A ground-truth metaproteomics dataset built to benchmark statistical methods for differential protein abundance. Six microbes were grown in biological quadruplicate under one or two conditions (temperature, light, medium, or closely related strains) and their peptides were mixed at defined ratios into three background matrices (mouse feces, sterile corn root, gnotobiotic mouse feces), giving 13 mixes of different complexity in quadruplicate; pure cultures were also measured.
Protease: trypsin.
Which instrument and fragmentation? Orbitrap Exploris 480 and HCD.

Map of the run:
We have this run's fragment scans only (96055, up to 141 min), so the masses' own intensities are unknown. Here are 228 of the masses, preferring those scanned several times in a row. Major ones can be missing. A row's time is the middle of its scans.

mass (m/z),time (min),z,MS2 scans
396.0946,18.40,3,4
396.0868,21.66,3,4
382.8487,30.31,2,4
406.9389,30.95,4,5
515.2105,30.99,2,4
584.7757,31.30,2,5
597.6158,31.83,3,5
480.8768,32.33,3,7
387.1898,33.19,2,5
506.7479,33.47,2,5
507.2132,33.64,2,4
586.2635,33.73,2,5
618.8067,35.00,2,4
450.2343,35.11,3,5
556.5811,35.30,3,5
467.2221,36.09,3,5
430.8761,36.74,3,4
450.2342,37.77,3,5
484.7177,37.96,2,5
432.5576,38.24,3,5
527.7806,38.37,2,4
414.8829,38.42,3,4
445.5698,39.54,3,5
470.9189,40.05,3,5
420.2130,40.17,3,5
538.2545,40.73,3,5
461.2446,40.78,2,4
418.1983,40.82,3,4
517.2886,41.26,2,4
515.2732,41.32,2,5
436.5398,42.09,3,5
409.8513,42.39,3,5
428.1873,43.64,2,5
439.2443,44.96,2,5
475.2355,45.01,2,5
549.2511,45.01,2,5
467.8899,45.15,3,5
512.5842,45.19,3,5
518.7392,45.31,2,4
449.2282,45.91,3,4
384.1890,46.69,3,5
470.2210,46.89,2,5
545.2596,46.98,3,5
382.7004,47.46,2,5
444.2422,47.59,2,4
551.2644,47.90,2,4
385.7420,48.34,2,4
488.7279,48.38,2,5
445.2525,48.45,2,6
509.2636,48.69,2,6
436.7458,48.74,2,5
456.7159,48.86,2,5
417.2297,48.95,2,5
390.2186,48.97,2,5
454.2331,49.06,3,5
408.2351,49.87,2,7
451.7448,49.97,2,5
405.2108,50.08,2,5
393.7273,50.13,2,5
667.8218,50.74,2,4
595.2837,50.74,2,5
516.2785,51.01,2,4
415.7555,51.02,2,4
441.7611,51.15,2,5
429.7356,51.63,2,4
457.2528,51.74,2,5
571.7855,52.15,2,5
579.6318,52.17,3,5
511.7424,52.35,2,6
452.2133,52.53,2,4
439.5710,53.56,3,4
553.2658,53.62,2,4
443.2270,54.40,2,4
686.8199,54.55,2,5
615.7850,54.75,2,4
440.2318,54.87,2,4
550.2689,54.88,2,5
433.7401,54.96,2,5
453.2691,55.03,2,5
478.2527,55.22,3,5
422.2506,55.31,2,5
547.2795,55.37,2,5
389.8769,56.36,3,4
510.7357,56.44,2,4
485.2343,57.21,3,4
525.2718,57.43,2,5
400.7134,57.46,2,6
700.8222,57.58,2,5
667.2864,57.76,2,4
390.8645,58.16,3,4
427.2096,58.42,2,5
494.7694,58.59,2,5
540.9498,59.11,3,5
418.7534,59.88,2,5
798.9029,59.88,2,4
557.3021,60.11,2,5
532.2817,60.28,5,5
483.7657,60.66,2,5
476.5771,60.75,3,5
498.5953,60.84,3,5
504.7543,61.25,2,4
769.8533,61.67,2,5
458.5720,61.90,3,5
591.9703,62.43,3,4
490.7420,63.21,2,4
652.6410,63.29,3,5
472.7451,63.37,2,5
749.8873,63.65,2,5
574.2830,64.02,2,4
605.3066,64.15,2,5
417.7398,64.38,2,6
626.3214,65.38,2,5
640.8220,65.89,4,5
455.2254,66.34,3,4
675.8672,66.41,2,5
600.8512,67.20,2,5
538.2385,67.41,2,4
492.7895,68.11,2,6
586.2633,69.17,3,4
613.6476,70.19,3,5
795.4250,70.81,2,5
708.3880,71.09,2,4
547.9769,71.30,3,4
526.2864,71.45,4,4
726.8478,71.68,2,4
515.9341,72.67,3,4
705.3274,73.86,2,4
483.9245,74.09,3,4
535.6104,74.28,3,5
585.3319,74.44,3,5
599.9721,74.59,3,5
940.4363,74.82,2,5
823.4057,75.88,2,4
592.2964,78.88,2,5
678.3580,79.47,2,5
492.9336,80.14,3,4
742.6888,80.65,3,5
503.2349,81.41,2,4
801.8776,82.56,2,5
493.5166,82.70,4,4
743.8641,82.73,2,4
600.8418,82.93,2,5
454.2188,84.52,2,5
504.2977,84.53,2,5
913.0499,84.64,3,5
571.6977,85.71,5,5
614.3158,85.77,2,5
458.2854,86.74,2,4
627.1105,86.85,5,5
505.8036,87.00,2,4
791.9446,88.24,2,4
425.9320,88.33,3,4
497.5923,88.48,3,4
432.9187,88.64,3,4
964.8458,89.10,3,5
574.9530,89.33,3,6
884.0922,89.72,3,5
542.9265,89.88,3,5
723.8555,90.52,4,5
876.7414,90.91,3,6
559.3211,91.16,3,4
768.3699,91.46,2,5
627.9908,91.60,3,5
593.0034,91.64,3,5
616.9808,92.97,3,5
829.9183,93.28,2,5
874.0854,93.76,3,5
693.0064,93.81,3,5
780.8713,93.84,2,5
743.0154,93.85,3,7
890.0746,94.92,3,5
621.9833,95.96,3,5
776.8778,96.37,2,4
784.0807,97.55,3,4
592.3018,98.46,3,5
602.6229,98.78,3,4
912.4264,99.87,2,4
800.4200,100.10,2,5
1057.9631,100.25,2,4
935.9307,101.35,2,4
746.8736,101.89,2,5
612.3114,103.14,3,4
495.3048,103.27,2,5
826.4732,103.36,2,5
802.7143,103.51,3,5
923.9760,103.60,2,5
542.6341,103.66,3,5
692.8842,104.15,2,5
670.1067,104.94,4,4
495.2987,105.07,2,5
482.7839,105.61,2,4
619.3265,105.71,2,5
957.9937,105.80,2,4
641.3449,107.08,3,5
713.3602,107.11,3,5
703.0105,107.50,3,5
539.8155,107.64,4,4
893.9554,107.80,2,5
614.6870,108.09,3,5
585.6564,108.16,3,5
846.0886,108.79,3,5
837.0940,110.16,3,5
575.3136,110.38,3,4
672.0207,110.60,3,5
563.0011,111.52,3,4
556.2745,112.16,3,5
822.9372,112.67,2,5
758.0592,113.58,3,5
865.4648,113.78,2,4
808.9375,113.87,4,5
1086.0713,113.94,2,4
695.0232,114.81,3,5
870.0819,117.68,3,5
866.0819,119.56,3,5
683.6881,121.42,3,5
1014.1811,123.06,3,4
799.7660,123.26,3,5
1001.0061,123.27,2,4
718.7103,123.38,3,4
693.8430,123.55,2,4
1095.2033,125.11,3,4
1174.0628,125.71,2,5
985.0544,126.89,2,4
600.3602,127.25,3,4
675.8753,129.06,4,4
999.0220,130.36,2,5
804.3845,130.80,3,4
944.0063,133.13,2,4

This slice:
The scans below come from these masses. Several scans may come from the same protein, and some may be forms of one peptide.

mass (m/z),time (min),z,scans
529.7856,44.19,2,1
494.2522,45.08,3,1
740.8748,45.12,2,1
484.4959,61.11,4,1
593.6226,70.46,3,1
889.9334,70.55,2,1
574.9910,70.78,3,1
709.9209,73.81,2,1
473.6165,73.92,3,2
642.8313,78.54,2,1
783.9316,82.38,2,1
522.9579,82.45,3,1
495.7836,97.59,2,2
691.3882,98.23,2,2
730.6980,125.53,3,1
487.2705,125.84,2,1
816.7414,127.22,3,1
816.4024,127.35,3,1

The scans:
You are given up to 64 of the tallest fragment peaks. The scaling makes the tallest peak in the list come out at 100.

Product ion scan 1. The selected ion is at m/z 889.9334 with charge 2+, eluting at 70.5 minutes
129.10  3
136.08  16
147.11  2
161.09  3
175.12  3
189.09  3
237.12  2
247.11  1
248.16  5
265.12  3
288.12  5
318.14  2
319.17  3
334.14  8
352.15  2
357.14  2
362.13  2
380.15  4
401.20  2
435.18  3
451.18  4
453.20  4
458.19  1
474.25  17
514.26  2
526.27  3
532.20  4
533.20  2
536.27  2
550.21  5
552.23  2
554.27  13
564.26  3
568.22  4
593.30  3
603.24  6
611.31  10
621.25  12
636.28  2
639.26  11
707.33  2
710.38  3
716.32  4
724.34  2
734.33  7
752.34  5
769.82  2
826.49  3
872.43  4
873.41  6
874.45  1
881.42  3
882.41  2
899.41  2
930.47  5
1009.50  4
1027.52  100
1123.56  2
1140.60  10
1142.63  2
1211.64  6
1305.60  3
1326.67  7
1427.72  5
What each peak is: 147.11 y1 +K, 248.16 y2 +T, 474.25 y4 +PE, 611.31 y5 +H, 710.38 y6 +V, 930.47 y8 +GY, 1027.52 y9 +P, 514.26 y9²⁺, 1140.60 y10 +L, 1211.64 y11 +A, 1326.67 y12 +D, 1427.72 y13 +T, 189.09 b2 +ST, 352.15 b3 +Y, 453.20 b4 +T, 568.22 b5 +D, 639.26 b6 +A, 752.34 b7 +L, 1305.60 b12, 129.10 y1-H2O, 593.30 y5-H2O, 1009.50 y9-H2O, 1123.56 y10-NH3, 334.14 b3-H2O, 435.18 b4-H2O, 550.21 b5-H2O, 621.25 b6-H2O, 734.33 b7-H2O, 161.09 a2, 881.42 parent-NH3²⁺, 237.12 int(TY-CO), 247.11 int(TY-H2O), 265.12 int(TY), 288.12 int(TDA), 318.14 int(PGY), 362.13 int(YTD-H2O), 380.15 int(YTD), 401.20 int(TDAL), 451.18 int(YTDA), 554.27 int(PGYVH), 136.08 immonium Y
Potential peptides:
1. STYTDALPGYVHPETK, 0.99

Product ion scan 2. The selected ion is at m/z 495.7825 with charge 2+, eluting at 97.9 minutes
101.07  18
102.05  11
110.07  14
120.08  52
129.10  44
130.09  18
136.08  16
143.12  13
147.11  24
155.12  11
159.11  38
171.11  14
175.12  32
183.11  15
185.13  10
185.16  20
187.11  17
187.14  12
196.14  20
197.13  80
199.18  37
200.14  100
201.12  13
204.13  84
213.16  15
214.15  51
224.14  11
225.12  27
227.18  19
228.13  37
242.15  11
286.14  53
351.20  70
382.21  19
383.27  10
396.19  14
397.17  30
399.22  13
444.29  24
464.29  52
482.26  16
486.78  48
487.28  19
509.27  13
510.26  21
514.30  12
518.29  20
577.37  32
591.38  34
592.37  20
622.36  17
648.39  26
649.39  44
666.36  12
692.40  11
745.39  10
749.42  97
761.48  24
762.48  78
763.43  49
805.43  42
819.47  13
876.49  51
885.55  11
What each peak is: 147.11 y1 +K, 204.13 y2 +G, 351.20 y3 +F, 464.29 y4 +L, 577.37 y5 +I, 692.40 y6 +D, 749.42 y7 +G, 242.15 b2 +QL, 129.10 y1-H2O, 130.09 y1-NH3, 187.11 y2-NH3, 224.14 b2-H2O, 225.12 b2-NH3, 396.19 b4-H2O, 397.17 b4-NH3, 509.27 b5-H2O, 510.26 b5-NH3, 622.36 b6-H2O, 101.07 a1, 214.15 a2, 486.78 parent-H2O²⁺, 487.28 parent-NH3²⁺, 286.14 int(LGD), 120.08 immonium F
Potential peptides:
1. QLGDILFGK, 0.99

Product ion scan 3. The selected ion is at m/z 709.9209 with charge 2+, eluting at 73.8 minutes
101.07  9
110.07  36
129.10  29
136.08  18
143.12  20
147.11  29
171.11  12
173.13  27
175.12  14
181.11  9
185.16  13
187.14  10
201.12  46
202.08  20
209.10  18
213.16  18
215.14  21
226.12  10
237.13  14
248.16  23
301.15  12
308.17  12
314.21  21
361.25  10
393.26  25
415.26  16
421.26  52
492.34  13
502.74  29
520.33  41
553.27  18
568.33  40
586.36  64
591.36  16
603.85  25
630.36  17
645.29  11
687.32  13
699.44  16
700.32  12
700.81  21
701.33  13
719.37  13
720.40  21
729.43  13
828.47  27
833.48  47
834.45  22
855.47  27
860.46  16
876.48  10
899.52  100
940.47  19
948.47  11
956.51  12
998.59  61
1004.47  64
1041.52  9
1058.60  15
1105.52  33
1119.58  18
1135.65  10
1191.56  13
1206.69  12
What each peak is: 147.11 y1 +K, 248.16 y2 +T, 361.25 y3 +L, 586.36 y5 +PQ, 699.44 y6 +I, 828.47 y7 +E, 899.52 y8 +A, 998.59 y9 +V, 1135.65 y10 +H, 568.33 y10²⁺, 1206.69 y11 +A, 603.85 y11²⁺, 213.16 b2 +VL, 421.26 b4 +AH, 520.33 b5 +V, 591.36 b6 +A, 720.40 b7 +E, 833.48 b8 +I, 1058.60 b10 +PQ, 129.10 y1-H2O, 185.16 a2, 393.26 a4, 143.12 int(VA-CO), 171.11 int(VA), 181.11 int(AH-CO), 187.14 int(LT-CO), 209.10 int(AH), 215.14 int(LT), 226.12 int(PQ), 237.13 int(HV), 308.17 int(AHV), 101.07 immonium Q, 110.07 immonium H
Potential peptides:
1. VLAHVAEIPQLTK, 0.99

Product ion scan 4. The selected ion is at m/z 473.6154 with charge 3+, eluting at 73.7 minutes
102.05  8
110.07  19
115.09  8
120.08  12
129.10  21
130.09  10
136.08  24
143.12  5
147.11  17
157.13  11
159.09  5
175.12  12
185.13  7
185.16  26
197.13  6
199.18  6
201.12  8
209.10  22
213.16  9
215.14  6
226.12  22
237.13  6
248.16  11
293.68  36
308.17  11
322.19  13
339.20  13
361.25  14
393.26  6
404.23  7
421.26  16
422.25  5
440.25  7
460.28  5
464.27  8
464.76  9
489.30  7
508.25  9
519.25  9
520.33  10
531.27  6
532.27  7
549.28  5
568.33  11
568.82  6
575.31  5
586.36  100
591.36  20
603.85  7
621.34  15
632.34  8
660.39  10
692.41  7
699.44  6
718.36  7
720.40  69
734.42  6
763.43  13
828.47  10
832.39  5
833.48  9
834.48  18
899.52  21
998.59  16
Same neutral mass as scan 3, at another charge and at about the same time. The peaks in common include that scan's y3, y5, y6, y7, y8, y9, y10²⁺ and y11²⁺.
What each peak is: 147.11 y1 +K, 248.16 y2 +T, 361.25 y3 +L, 489.30 y4 +Q, 586.36 y5 +P, 293.68 y5²⁺, 699.44 y6 +I, 828.47 y7 +E, 899.52 y8 +A, 998.59 y9 +V, 568.33 y10²⁺ +H, 603.85 y11²⁺ +A, 660.39 y12²⁺ +L, 213.16 b2 +VL, 421.26 b4 +AH, 520.33 b5 +V, 591.36 b6 +A, 720.40 b7 +E, 833.48 b8 +I, 129.10 y1-H2O, 130.09 y1-NH3, 185.16 a2, 393.26 a4, 692.41 a7, 157.13 int(LA-CO), 185.13 int(LA), 197.13 int(LT-H2O), 209.10 int(AH), 215.14 int(LT), 226.12 int(PQ), 237.13 int(HV), 308.17 int(AHV), 322.19 int(LAH), 339.20 int(IPQ), 440.25 int(PQLT), 102.05 immonium E, 110.07 immonium H
Potential peptides:
1. VLAHVAEIPQLTK, 0.99

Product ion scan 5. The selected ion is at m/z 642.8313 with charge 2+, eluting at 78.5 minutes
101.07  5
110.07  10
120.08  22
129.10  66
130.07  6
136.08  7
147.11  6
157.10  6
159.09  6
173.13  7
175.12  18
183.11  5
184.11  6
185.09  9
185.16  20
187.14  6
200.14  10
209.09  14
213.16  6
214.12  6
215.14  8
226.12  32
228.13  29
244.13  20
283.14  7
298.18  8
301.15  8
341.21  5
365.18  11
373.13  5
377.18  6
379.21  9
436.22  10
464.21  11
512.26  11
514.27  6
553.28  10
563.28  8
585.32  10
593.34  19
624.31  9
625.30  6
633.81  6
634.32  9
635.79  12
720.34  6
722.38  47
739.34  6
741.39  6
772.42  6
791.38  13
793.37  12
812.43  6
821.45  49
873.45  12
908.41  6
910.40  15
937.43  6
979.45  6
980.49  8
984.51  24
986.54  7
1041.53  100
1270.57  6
What each peak is: 175.12 y1 +R, 379.21 y3 +FG, 593.34 y5 +TI, 722.38 y6 +E, 821.45 y7 +V, 984.51 y8 +Y, 1041.53 y9 +G, 585.32 y10²⁺ +K, 244.13 b2 +DK, 464.21 b4 +GY, 563.28 b5 +V, 793.37 b7 +ET, 226.12 b2-H2O, 283.14 b3-H2O, 436.22 a4, 634.32 parent-NH3²⁺, 187.14 int(TI-CO), 215.14 int(TI), 120.08 immonium F, 136.08 immonium Y
Potential peptides:
1. DKGYVETIFGR, 0.99

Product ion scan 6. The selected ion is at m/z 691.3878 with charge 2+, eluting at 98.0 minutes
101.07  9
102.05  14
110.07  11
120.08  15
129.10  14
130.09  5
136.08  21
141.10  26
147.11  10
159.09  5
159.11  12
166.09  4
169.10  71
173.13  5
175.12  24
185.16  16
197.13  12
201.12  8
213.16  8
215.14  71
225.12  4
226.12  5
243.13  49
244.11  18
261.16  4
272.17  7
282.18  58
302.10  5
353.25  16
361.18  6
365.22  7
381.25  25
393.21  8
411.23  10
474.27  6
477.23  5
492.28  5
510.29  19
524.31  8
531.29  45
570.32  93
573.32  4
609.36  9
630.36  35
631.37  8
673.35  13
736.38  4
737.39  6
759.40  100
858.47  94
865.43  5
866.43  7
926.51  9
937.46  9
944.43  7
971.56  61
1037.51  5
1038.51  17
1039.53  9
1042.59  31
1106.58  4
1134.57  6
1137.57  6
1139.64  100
What each peak is: 175.12 y1 +R, 361.18 y3 +AD, 474.27 y4 +L, 531.29 y5 +G, 630.36 y6 +V, 759.40 y7 +E, 858.47 y8 +V, 971.56 y9 +L, 1042.59 y10 +A, 1139.64 y11 +P, 570.32 y11²⁺, 243.13 b2 +IE, 411.23 b4 +PA, 524.31 b5 +L, 225.12 b2-H2O, 393.21 b4-H2O, 215.14 a2, 141.10 int(PA-CO), 169.10 int(PA), 185.16 int(LV-CO), 213.16 int(LV), 282.18 int(PAL), 381.25 int(PALV), 510.29 int(PALVE), 609.36 int(PALVEV), 102.05 immonium E
Potential peptides:
1. IEPALVEVGLADR, 0.99
Probable second peptide in the scan: GWVTAEYGMLPR, charge 2, m/z 690.34; its peaks: 244.11 b2, 272.17 y2, 573.32 y5, 736.38 y6, 865.43 y7, 1037.51 y9

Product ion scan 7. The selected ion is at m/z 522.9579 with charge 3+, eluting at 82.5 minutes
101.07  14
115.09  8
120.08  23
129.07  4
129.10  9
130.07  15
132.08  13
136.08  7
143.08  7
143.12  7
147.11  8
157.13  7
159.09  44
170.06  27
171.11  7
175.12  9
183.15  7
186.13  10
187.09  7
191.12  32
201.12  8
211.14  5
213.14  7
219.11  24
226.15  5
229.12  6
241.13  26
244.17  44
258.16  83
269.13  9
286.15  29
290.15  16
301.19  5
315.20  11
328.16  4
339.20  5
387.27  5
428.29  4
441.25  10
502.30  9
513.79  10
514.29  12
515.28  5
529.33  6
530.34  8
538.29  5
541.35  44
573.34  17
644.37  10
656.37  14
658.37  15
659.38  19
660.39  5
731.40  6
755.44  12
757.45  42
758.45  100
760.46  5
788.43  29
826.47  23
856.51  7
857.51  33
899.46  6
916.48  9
What each peak is: 175.12 y1 +R, 387.27 y3 +VI, 502.30 y4 +D, 573.34 y5 +A, 644.37 y6 +A, 731.40 y7 +S, 788.43 y8 +G, 916.48 y9 +Q, 143.08 b2 +AA, 441.25 b5 +INA, 538.29 b6 +P, 899.46 y9-NH3, 115.09 a2, 101.07 immonium Q
Potential peptides:
1. AAINAPIQGSAADVIR, 0.90
Probable second peptide in the scan: WVVETLAPK, charge 2, m/z 521.80; its peaks: 147.11 y1, 244.17 y2, 286.15 b2, 315.20 y3, 428.29 y4, 529.33 y5, 658.37 y6, 757.45 y7, 856.51 y8

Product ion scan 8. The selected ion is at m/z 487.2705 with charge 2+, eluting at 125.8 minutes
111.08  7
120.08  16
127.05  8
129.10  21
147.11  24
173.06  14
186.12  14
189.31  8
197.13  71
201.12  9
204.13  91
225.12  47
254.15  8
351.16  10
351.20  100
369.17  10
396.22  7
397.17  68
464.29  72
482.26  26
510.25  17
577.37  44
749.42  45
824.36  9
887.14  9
Compared with scan 2, the neutral mass is about 17.02 Da lighter. Recurring here: scan 2's y1, y2, y3, y4, y5 and y7. Moved by the same mass: that scan's b2 to 225.12.
What each peak is: 147.11 y1 +K, 204.13 y2 +G, 351.20 y3 +F, 464.29 y4 +L, 577.37 y5 +I, 749.42 y7 +GD, 225.12 b2 +[Gln->pyro-Glu]-QL, 397.17 b4 +GD, 510.25 b5 +I, 129.10 y1-H2O, 186.12 y2-H2O, 197.13 a2, 254.15 a3, 482.26 a5, 173.06 int(GD), 120.08 immonium F
Potential peptides:
1. [Gln->pyro-Glu]-QLGDILFGK, 0.99

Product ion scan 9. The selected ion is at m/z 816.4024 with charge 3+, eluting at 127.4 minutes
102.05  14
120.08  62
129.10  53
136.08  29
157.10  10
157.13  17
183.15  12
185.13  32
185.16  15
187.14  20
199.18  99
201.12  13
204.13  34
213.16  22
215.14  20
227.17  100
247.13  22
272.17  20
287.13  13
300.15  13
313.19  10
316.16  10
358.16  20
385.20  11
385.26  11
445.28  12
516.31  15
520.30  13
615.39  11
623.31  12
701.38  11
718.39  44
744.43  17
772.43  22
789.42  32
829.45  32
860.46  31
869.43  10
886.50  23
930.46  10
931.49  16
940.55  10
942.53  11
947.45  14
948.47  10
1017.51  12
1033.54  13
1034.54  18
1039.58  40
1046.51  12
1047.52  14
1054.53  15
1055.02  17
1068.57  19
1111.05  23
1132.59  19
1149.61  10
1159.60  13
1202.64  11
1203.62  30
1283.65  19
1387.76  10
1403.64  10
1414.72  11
What each peak is: 272.17 y2 +PR, 385.26 y3 +L, 718.39 y6 +GFE, 789.42 y7 +A, 860.46 y8 +A, 931.49 y9 +A, 1159.60 y11 +DL, 701.38 y13²⁺ +LE, 287.13 b3 +TGQ, 1403.64 b13, 300.15 int(DLA), 358.16 int(LED), 102.05 immonium E, 120.08 immonium F
Potential peptides:
1. TGQWSTSAQVLEDLAAAGFELPR, 0.90
Probable second peptide in the scan: LLLGEGVEKEETDFAAEVAAAVKG, charge 3, m/z 816.10; its peaks: 204.13 y2, 227.17 b2, 445.28 y5, 516.31 y6, 744.43 y8, 886.50 y10

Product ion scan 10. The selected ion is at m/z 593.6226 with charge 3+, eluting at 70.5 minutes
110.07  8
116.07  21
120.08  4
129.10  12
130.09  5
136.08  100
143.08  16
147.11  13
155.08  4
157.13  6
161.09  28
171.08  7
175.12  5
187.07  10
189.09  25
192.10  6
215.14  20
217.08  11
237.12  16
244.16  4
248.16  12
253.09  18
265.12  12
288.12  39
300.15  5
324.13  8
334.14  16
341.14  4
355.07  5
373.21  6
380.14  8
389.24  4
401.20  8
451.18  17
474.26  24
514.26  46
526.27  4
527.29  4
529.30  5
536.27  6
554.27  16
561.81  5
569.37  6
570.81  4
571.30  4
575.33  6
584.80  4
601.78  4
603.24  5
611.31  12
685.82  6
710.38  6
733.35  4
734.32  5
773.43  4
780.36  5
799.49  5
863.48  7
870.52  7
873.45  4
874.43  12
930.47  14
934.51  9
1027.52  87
The same neutral mass as scan 1, in a different charge state and at about the same time. The peaks in common include that scan's y1, y2, y4, y5, y6, y8, y9 and y9²⁺.
What each peak is: 147.11 y1 +K, 248.16 y2 +T, 474.26 y4 +PE, 611.31 y5 +H, 710.38 y6 +V, 873.45 y7 +Y, 930.47 y8 +G, 1027.52 y9 +P, 514.26 y9²⁺, 570.81 y10²⁺ +L, 189.09 b2 +ST, 129.10 y1-H2O, 130.09 y1-NH3, 116.07 y2-NH3²⁺, 171.08 b2-H2O, 334.14 b3-H2O, 161.09 a2, 155.08 int(PG), 187.07 int(DA), 217.08 int(TD), 237.12 int(TY-CO), 265.12 int(TY), 288.12 int(TDA), 300.15 int(DAL), 380.14 int(YTD), 401.20 int(TDAL), 554.27 int(PGYVH), 110.07 immonium H, 136.08 immonium Y
Potential peptides:
1. STYTDALPGYVHPETK, 0.99
Probable second peptide in the scan: DHAFM[Oxidation]PIAIR, charge 2, m/z 593.81; its peaks: 175.12 y1, 253.09 b2, 324.13 b3, 569.37 y5, 863.48 y7, 934.51 y8

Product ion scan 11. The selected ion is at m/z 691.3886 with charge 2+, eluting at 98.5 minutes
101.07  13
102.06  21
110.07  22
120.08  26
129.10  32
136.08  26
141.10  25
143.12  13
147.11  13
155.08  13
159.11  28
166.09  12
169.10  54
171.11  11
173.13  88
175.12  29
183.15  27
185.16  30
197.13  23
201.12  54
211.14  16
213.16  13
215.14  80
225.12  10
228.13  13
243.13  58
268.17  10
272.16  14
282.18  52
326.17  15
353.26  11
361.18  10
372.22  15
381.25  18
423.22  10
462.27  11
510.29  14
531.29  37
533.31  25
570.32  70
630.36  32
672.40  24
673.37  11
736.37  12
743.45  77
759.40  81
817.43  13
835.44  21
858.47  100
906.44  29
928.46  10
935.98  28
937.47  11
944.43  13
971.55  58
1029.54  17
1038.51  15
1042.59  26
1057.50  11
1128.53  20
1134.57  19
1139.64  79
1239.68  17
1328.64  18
The same precursor as scan 6. The peaks in common include that scan's y5, y6, y7, y8, y9, y10, y11 and y11²⁺.
What each peak is: 175.12 y1 +R, 361.18 y3 +AD, 531.29 y5 +GL, 630.36 y6 +V, 759.40 y7 +E, 858.47 y8 +V, 971.55 y9 +L, 1042.59 y10 +A, 1139.64 y11 +P, 570.32 y11²⁺, 243.13 b2 +IE, 225.12 b2-H2O, 215.14 a2, 282.18 int(PAL), 381.25 int(PALV), 510.29 int(PALVE), 102.06 immonium E
Potential peptides:
1. IEPALVEVGLADR, 0.99
Probable second peptide in the scan: GVIHQNSVPIDELPDSLIK, charge 3, m/z 692.04; its peaks: 147.11 y1, 672.40 y6, 736.37 b7, 835.44 b8, 1029.54 y9, 1239.68 y11

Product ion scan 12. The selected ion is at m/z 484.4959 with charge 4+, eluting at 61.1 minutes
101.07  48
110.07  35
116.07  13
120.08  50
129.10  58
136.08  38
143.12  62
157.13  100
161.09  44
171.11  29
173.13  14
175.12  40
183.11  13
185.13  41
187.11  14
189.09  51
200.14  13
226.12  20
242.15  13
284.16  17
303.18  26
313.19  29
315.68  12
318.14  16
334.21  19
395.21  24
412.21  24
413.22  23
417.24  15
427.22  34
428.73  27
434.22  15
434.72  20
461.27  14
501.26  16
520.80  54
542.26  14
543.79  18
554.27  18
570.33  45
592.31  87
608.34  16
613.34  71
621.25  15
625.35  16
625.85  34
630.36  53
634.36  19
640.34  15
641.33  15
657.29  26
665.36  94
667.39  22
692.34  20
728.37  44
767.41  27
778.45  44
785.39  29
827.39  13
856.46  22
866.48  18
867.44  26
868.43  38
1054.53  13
Against scan 1, this peptide measures about 156.10 Da heavier. Shared peaks include scan 1's b2. Moved by the same mass, divided by the ion's charge: scan 1's y4 to 630.36 (y5 here), y5 to 767.41 (y6 here), y6 to 866.48 (y7 here), y9²⁺ to 592.31 (y10²⁺ here).
What each peak is: 175.12 y1 +R, 630.36 y5, 315.68 y5²⁺, 767.41 y6 +H, 866.48 y7 +V, 543.79 y9²⁺ +GY, 592.31 y10²⁺ +P, 395.21 y10³⁺, 189.09 b2 +ST, 640.34 y11-NH3²⁺, 621.25 b6-H2O, 161.09 a2, 318.14 int(PGY), 554.27 int(PGYVH), 110.07 immonium H, 136.08 immonium Y
Potential peptides:
1. STYTDALPGYVHPETKR, 0.90
Probable second peptide in the scan: ALQVALKDPNVGAR, charge 3, m/z 484.62; its peaks: 185.13 b2, 303.18 y3, 313.19 b3, 613.34 y6, 728.37 y7, 856.46 y8

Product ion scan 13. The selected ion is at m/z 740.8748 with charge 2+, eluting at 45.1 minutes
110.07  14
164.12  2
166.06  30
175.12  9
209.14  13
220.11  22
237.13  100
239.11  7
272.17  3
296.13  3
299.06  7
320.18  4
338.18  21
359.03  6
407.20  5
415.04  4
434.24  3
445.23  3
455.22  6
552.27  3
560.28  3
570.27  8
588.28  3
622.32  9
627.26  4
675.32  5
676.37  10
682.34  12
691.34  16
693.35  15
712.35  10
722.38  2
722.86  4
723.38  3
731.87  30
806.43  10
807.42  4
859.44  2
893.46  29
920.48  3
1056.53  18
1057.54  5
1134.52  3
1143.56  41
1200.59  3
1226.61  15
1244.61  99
What each peak is: 175.12 y1 +R, 434.24 y4 +TTG, 622.32 y6 +ST, 693.35 y7 +A, 806.43 y8 +L, 893.46 y9 +S, 1056.53 y10 +Y, 1143.56 y11 +S, 1244.61 y12 +T, 691.34 y13²⁺ +H, 237.13 b2 +VH, 338.18 b3 +T, 588.28 b5 +SY, 675.32 b6 +S, 859.44 b8 +LA, 1226.61 y12-H2O, 682.34 y13-H2O²⁺, 320.18 b3-H2O, 407.20 b4-H2O, 570.27 b5-H2O, 209.14 a2, 560.28 a5, 731.87 parent-H2O²⁺, 239.11 int(HT), 110.07 immonium H
Potential peptides:
1. VHTSYSLASTTTGR, 0.99

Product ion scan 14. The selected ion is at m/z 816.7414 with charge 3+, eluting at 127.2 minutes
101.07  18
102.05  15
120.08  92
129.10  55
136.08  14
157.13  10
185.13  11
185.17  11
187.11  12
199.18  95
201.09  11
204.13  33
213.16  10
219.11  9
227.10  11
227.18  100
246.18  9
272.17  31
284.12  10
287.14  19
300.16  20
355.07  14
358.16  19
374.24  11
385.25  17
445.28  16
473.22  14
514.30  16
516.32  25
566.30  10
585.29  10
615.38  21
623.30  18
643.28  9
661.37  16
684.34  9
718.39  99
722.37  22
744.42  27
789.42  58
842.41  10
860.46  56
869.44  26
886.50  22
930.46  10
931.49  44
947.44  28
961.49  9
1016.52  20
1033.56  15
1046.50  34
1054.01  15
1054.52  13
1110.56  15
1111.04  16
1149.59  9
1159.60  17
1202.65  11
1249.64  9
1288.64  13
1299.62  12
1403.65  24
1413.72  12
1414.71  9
What each peak is: 272.17 y2 +PR, 385.25 y3 +L, 514.30 y4 +E, 661.37 y5 +F, 718.39 y6 +G, 789.42 y7 +A, 860.46 y8 +A, 931.49 y9 +A, 1159.60 y11 +DL, 287.14 b3 +TGQ, 473.22 b4 +W, 947.44 b9, 1046.50 b10 +V, 1288.64 b12 +LE, 1403.65 b13 +D, 643.28 b6-H2O, 300.16 int(DLA), 358.16 int(LED), 101.07 immonium Q, 102.05 immonium E, 120.08 immonium F
Potential peptides:
1. TGQWSTSAQVLEDLAAAGFELPR isolated at M+1, 0.98

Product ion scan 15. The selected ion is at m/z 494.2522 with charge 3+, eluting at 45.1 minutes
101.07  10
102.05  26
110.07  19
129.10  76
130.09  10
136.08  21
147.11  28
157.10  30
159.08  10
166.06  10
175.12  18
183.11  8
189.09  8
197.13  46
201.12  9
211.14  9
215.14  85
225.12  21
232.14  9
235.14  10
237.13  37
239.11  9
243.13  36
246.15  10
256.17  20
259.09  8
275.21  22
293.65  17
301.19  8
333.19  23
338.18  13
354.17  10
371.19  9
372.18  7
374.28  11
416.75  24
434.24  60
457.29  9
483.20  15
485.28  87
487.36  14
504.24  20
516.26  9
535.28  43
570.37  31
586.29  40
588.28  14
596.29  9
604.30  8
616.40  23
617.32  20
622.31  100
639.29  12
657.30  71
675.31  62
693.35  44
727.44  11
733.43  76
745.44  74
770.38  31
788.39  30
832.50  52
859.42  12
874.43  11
The same neutral mass as scan 13, at another charge and at about the same time. Recurring here: scan 13's b2, b3, b5, b6, y1, y4, y6 and y7.
What each peak is: 175.12 y1 +R, 232.14 y2 +G, 333.19 y3 +T, 434.24 y4 +T, 535.28 y5 +T, 622.31 y6 +S, 693.35 y7 +A, 237.13 b2 +VH, 338.18 b3 +T, 588.28 b5 +SY, 675.31 b6 +S, 788.39 b7 +L, 859.42 b8 +A, 604.30 y6-H2O, 657.30 b6-H2O, 770.38 b7-H2O, 110.07 immonium H, 136.08 immonium Y
Potential peptides:
1. VHTSYSLASTTTGR, 0.99
Probable second peptide in the scan: GVVYLRPGK, charge 2, m/z 494.80; its peaks: 147.11 y1, 157.10 b2, 256.17 b3, 301.19 y3, 457.29 y4, 570.37 y5, 733.43 y6, 832.50 y7

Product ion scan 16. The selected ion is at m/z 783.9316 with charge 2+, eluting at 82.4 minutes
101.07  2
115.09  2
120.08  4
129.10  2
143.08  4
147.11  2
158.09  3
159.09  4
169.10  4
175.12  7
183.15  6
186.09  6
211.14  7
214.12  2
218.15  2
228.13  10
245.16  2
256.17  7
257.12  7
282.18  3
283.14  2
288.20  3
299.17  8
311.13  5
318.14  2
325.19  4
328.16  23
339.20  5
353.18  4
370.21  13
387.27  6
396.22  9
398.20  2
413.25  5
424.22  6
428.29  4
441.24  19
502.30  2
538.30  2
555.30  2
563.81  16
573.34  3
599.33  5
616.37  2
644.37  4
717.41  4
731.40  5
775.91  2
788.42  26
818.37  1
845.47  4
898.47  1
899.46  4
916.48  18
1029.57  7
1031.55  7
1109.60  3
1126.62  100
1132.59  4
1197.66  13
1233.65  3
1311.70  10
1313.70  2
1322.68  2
Same neutral mass as scan 7, at another charge and at about the same time. The peaks in common include that scan's b6, y1, y3, y5, y6, y7, y8 and y9.
What each peak is: 175.12 y1 +R, 288.20 y2 +I, 387.27 y3 +V, 573.34 y5 +AD, 644.37 y6 +A, 731.40 y7 +S, 788.42 y8 +G, 916.48 y9 +Q, 1029.57 y10 +I, 1126.62 y11 +P, 563.81 y11²⁺, 1197.66 y12 +A, 599.33 y12²⁺, 1311.70 y13 +N, 143.08 b2 +AA, 256.17 b3 +I, 370.21 b4 +N, 441.24 b5 +A, 538.30 b6 +P, 158.09 y1-NH3, 898.47 y9-H2O, 899.46 y9-NH3, 1109.60 y11-NH3, 555.30 y11-NH3²⁺, 353.18 b4-NH3, 424.22 b5-NH3, 115.09 a2, 413.25 a5, 169.10 int(AP), 183.15 int(PI-CO), 186.09 int(NA), 211.14 int(PI), 228.13 int(IN), 282.18 int(API), 299.17 int(AIN), 339.20 int(PIQ), 396.22 int(INAP), 101.07 immonium Q
Potential peptides:
1. AAINAPIQGSAADVIR, 0.99

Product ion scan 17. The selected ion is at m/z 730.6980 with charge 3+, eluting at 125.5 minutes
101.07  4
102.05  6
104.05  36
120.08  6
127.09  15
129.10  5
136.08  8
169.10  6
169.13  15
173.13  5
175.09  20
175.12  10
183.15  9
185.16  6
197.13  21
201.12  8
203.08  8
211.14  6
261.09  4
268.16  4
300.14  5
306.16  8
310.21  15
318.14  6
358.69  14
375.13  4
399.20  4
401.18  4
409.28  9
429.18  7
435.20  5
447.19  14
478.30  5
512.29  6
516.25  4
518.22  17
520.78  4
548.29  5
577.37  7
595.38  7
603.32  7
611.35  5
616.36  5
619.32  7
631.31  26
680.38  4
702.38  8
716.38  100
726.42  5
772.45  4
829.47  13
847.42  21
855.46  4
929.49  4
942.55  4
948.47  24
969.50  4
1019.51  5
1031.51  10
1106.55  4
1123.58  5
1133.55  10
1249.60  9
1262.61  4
What each peak is: 175.12 y1 +R, 306.16 y2 +M, 435.20 y3 +E, 548.29 y4 +L, 619.32 y5 +A, 716.38 y6 +P, 358.69 y6²⁺, 847.42 y7 +M, 948.47 y8 +T, 1019.51 y9 +A, 1133.55 y10 +N, 203.08 b2 +AM, 300.14 b3 +P, 399.20 b4 +V, 512.29 b5 +I, 611.35 b6 +V, 680.38 b7-H2O, 175.09 a2, 169.10 int(PA), 169.13 int(PV-CO), 197.13 int(PV), 261.09 int(ME), 310.21 int(PVI), 375.13 int(MEN), 409.28 int(PVIV), 595.38 int(PVIVSV), 102.05 immonium E, 104.05 immonium M
Potential peptides:
1. AMPVIVSVMENATMPALEMR, 0.99

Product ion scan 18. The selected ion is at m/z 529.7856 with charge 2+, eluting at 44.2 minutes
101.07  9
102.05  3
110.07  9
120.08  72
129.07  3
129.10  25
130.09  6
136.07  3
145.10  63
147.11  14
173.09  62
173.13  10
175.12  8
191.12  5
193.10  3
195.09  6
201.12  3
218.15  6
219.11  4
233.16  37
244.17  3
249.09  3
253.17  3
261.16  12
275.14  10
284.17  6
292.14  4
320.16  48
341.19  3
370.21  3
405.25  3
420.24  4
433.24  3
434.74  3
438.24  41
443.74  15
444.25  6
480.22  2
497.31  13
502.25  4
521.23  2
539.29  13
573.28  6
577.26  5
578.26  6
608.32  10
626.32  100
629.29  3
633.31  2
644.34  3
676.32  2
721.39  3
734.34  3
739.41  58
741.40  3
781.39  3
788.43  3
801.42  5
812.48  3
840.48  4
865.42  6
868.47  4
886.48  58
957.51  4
What each peak is: 147.11 y1 +K, 284.17 y2 +H, 341.19 y3 +G, 438.24 y4 +P, 539.29 y5 +T, 626.32 y6 +S, 739.41 y7 +I, 370.21 y7²⁺, 886.48 y8 +F, 443.74 y8²⁺, 957.51 y9 +A, 173.09 b2 +TA, 320.16 b3 +F, 433.24 b4 +I, 129.10 y1-H2O, 130.09 y1-NH3, 420.24 y4-H2O, 608.32 y6-H2O, 721.39 y7-H2O, 868.47 y8-H2O, 434.74 y8-H2O²⁺, 145.10 a2, 405.25 a4, 173.13 int(IS-CO), 191.12 int(AF-CO), 195.09 int(GH), 201.12 int(IS), 219.11 int(AF), 233.16 int(FI-CO), 261.16 int(FI), 292.14 int(PGH), 110.07 immonium H, 120.08 immonium F
Potential peptides:
1. TAFISTPGHK, 0.99

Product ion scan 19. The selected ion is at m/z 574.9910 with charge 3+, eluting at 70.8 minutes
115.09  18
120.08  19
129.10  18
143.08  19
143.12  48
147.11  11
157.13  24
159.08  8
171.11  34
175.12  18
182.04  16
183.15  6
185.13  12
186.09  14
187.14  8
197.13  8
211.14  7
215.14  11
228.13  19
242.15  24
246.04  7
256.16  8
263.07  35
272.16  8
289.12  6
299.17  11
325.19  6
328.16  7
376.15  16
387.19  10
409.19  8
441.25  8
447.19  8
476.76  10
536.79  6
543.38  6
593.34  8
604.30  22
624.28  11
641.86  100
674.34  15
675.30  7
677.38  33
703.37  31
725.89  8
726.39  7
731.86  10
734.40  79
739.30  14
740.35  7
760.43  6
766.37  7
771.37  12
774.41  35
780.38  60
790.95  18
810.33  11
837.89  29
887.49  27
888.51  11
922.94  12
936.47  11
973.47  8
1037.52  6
Relative to scan 7, the neutral mass is about 156.10 Da heavier. The peaks in common include that scan's b2, b5 and y1.
What each peak is: 175.12 y1 +R, 536.79 y10²⁺, 593.34 y11²⁺ +I, 641.86 y12²⁺ +P, 677.38 y13²⁺ +A, 734.40 y14²⁺ +N, 790.95 y15²⁺ +I, 143.08 b2 +AA, 256.16 b3 +I, 441.25 b5 +NA, 725.89 y14-NH3²⁺, 115.09 a2, 299.17 int(AIN)
Potential peptides:
1. AAINAPIQGSAADVIRR, 0.99
Probable second peptide in the scan: DM[Oxidation]LAVSDNLR, charge 2, m/z 575.28; its peaks: 263.07 b2, 376.15 b3, 604.30 y5, 703.37 y6, 774.41 y7, 887.49 y8

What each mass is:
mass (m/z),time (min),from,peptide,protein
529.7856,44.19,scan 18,TAFISTPGHK,polA
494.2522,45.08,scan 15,VHTSYSLASTTTGR,polA
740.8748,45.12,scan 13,VHTSYSLASTTTGR,polA
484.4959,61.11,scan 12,STYTDALPGYVHPETKR,polA
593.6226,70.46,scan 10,STYTDALPGYVHPETK,polA
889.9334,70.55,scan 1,STYTDALPGYVHPETK,polA
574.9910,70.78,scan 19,AAINAPIQGSAADVIRR,polA
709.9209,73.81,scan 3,VLAHVAEIPQLTK,polA
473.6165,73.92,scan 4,VLAHVAEIPQLTK,polA
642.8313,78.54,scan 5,DKGYVETIFGR,polA
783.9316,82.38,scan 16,AAINAPIQGSAADVIR,polA
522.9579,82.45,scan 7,AAINAPIQGSAADVIR,polA
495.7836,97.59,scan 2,QLGDILFGK,polA
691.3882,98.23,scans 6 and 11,IEPALVEVGLADR,polA
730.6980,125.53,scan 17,AMPVIVSVMENATMPALEMR,polA
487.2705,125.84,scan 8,[Gln->pyro-Glu]-QLGDILFGK,polA
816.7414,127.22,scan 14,TGQWSTSAQVLEDLAAAGFELPR isolated at M+1,polA
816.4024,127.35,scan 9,TGQWSTSAQVLEDLAAAGFELPR,polA

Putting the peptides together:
- Scans 1, 2, 3, 4, 5, 6, 7, 8, 9, 10, 11, 12, 13, 14, 15, 16, 17, 18 and 19: 12 peptides of DNA polymerase I (polA, Q9S1G2, Rhizobium leguminosarum). These scans cover residues 666-674, 685-707, 720-750, 773-782, 795-807, 893-903, 924-940, 945-957 and 980-999 of its 1016 residues.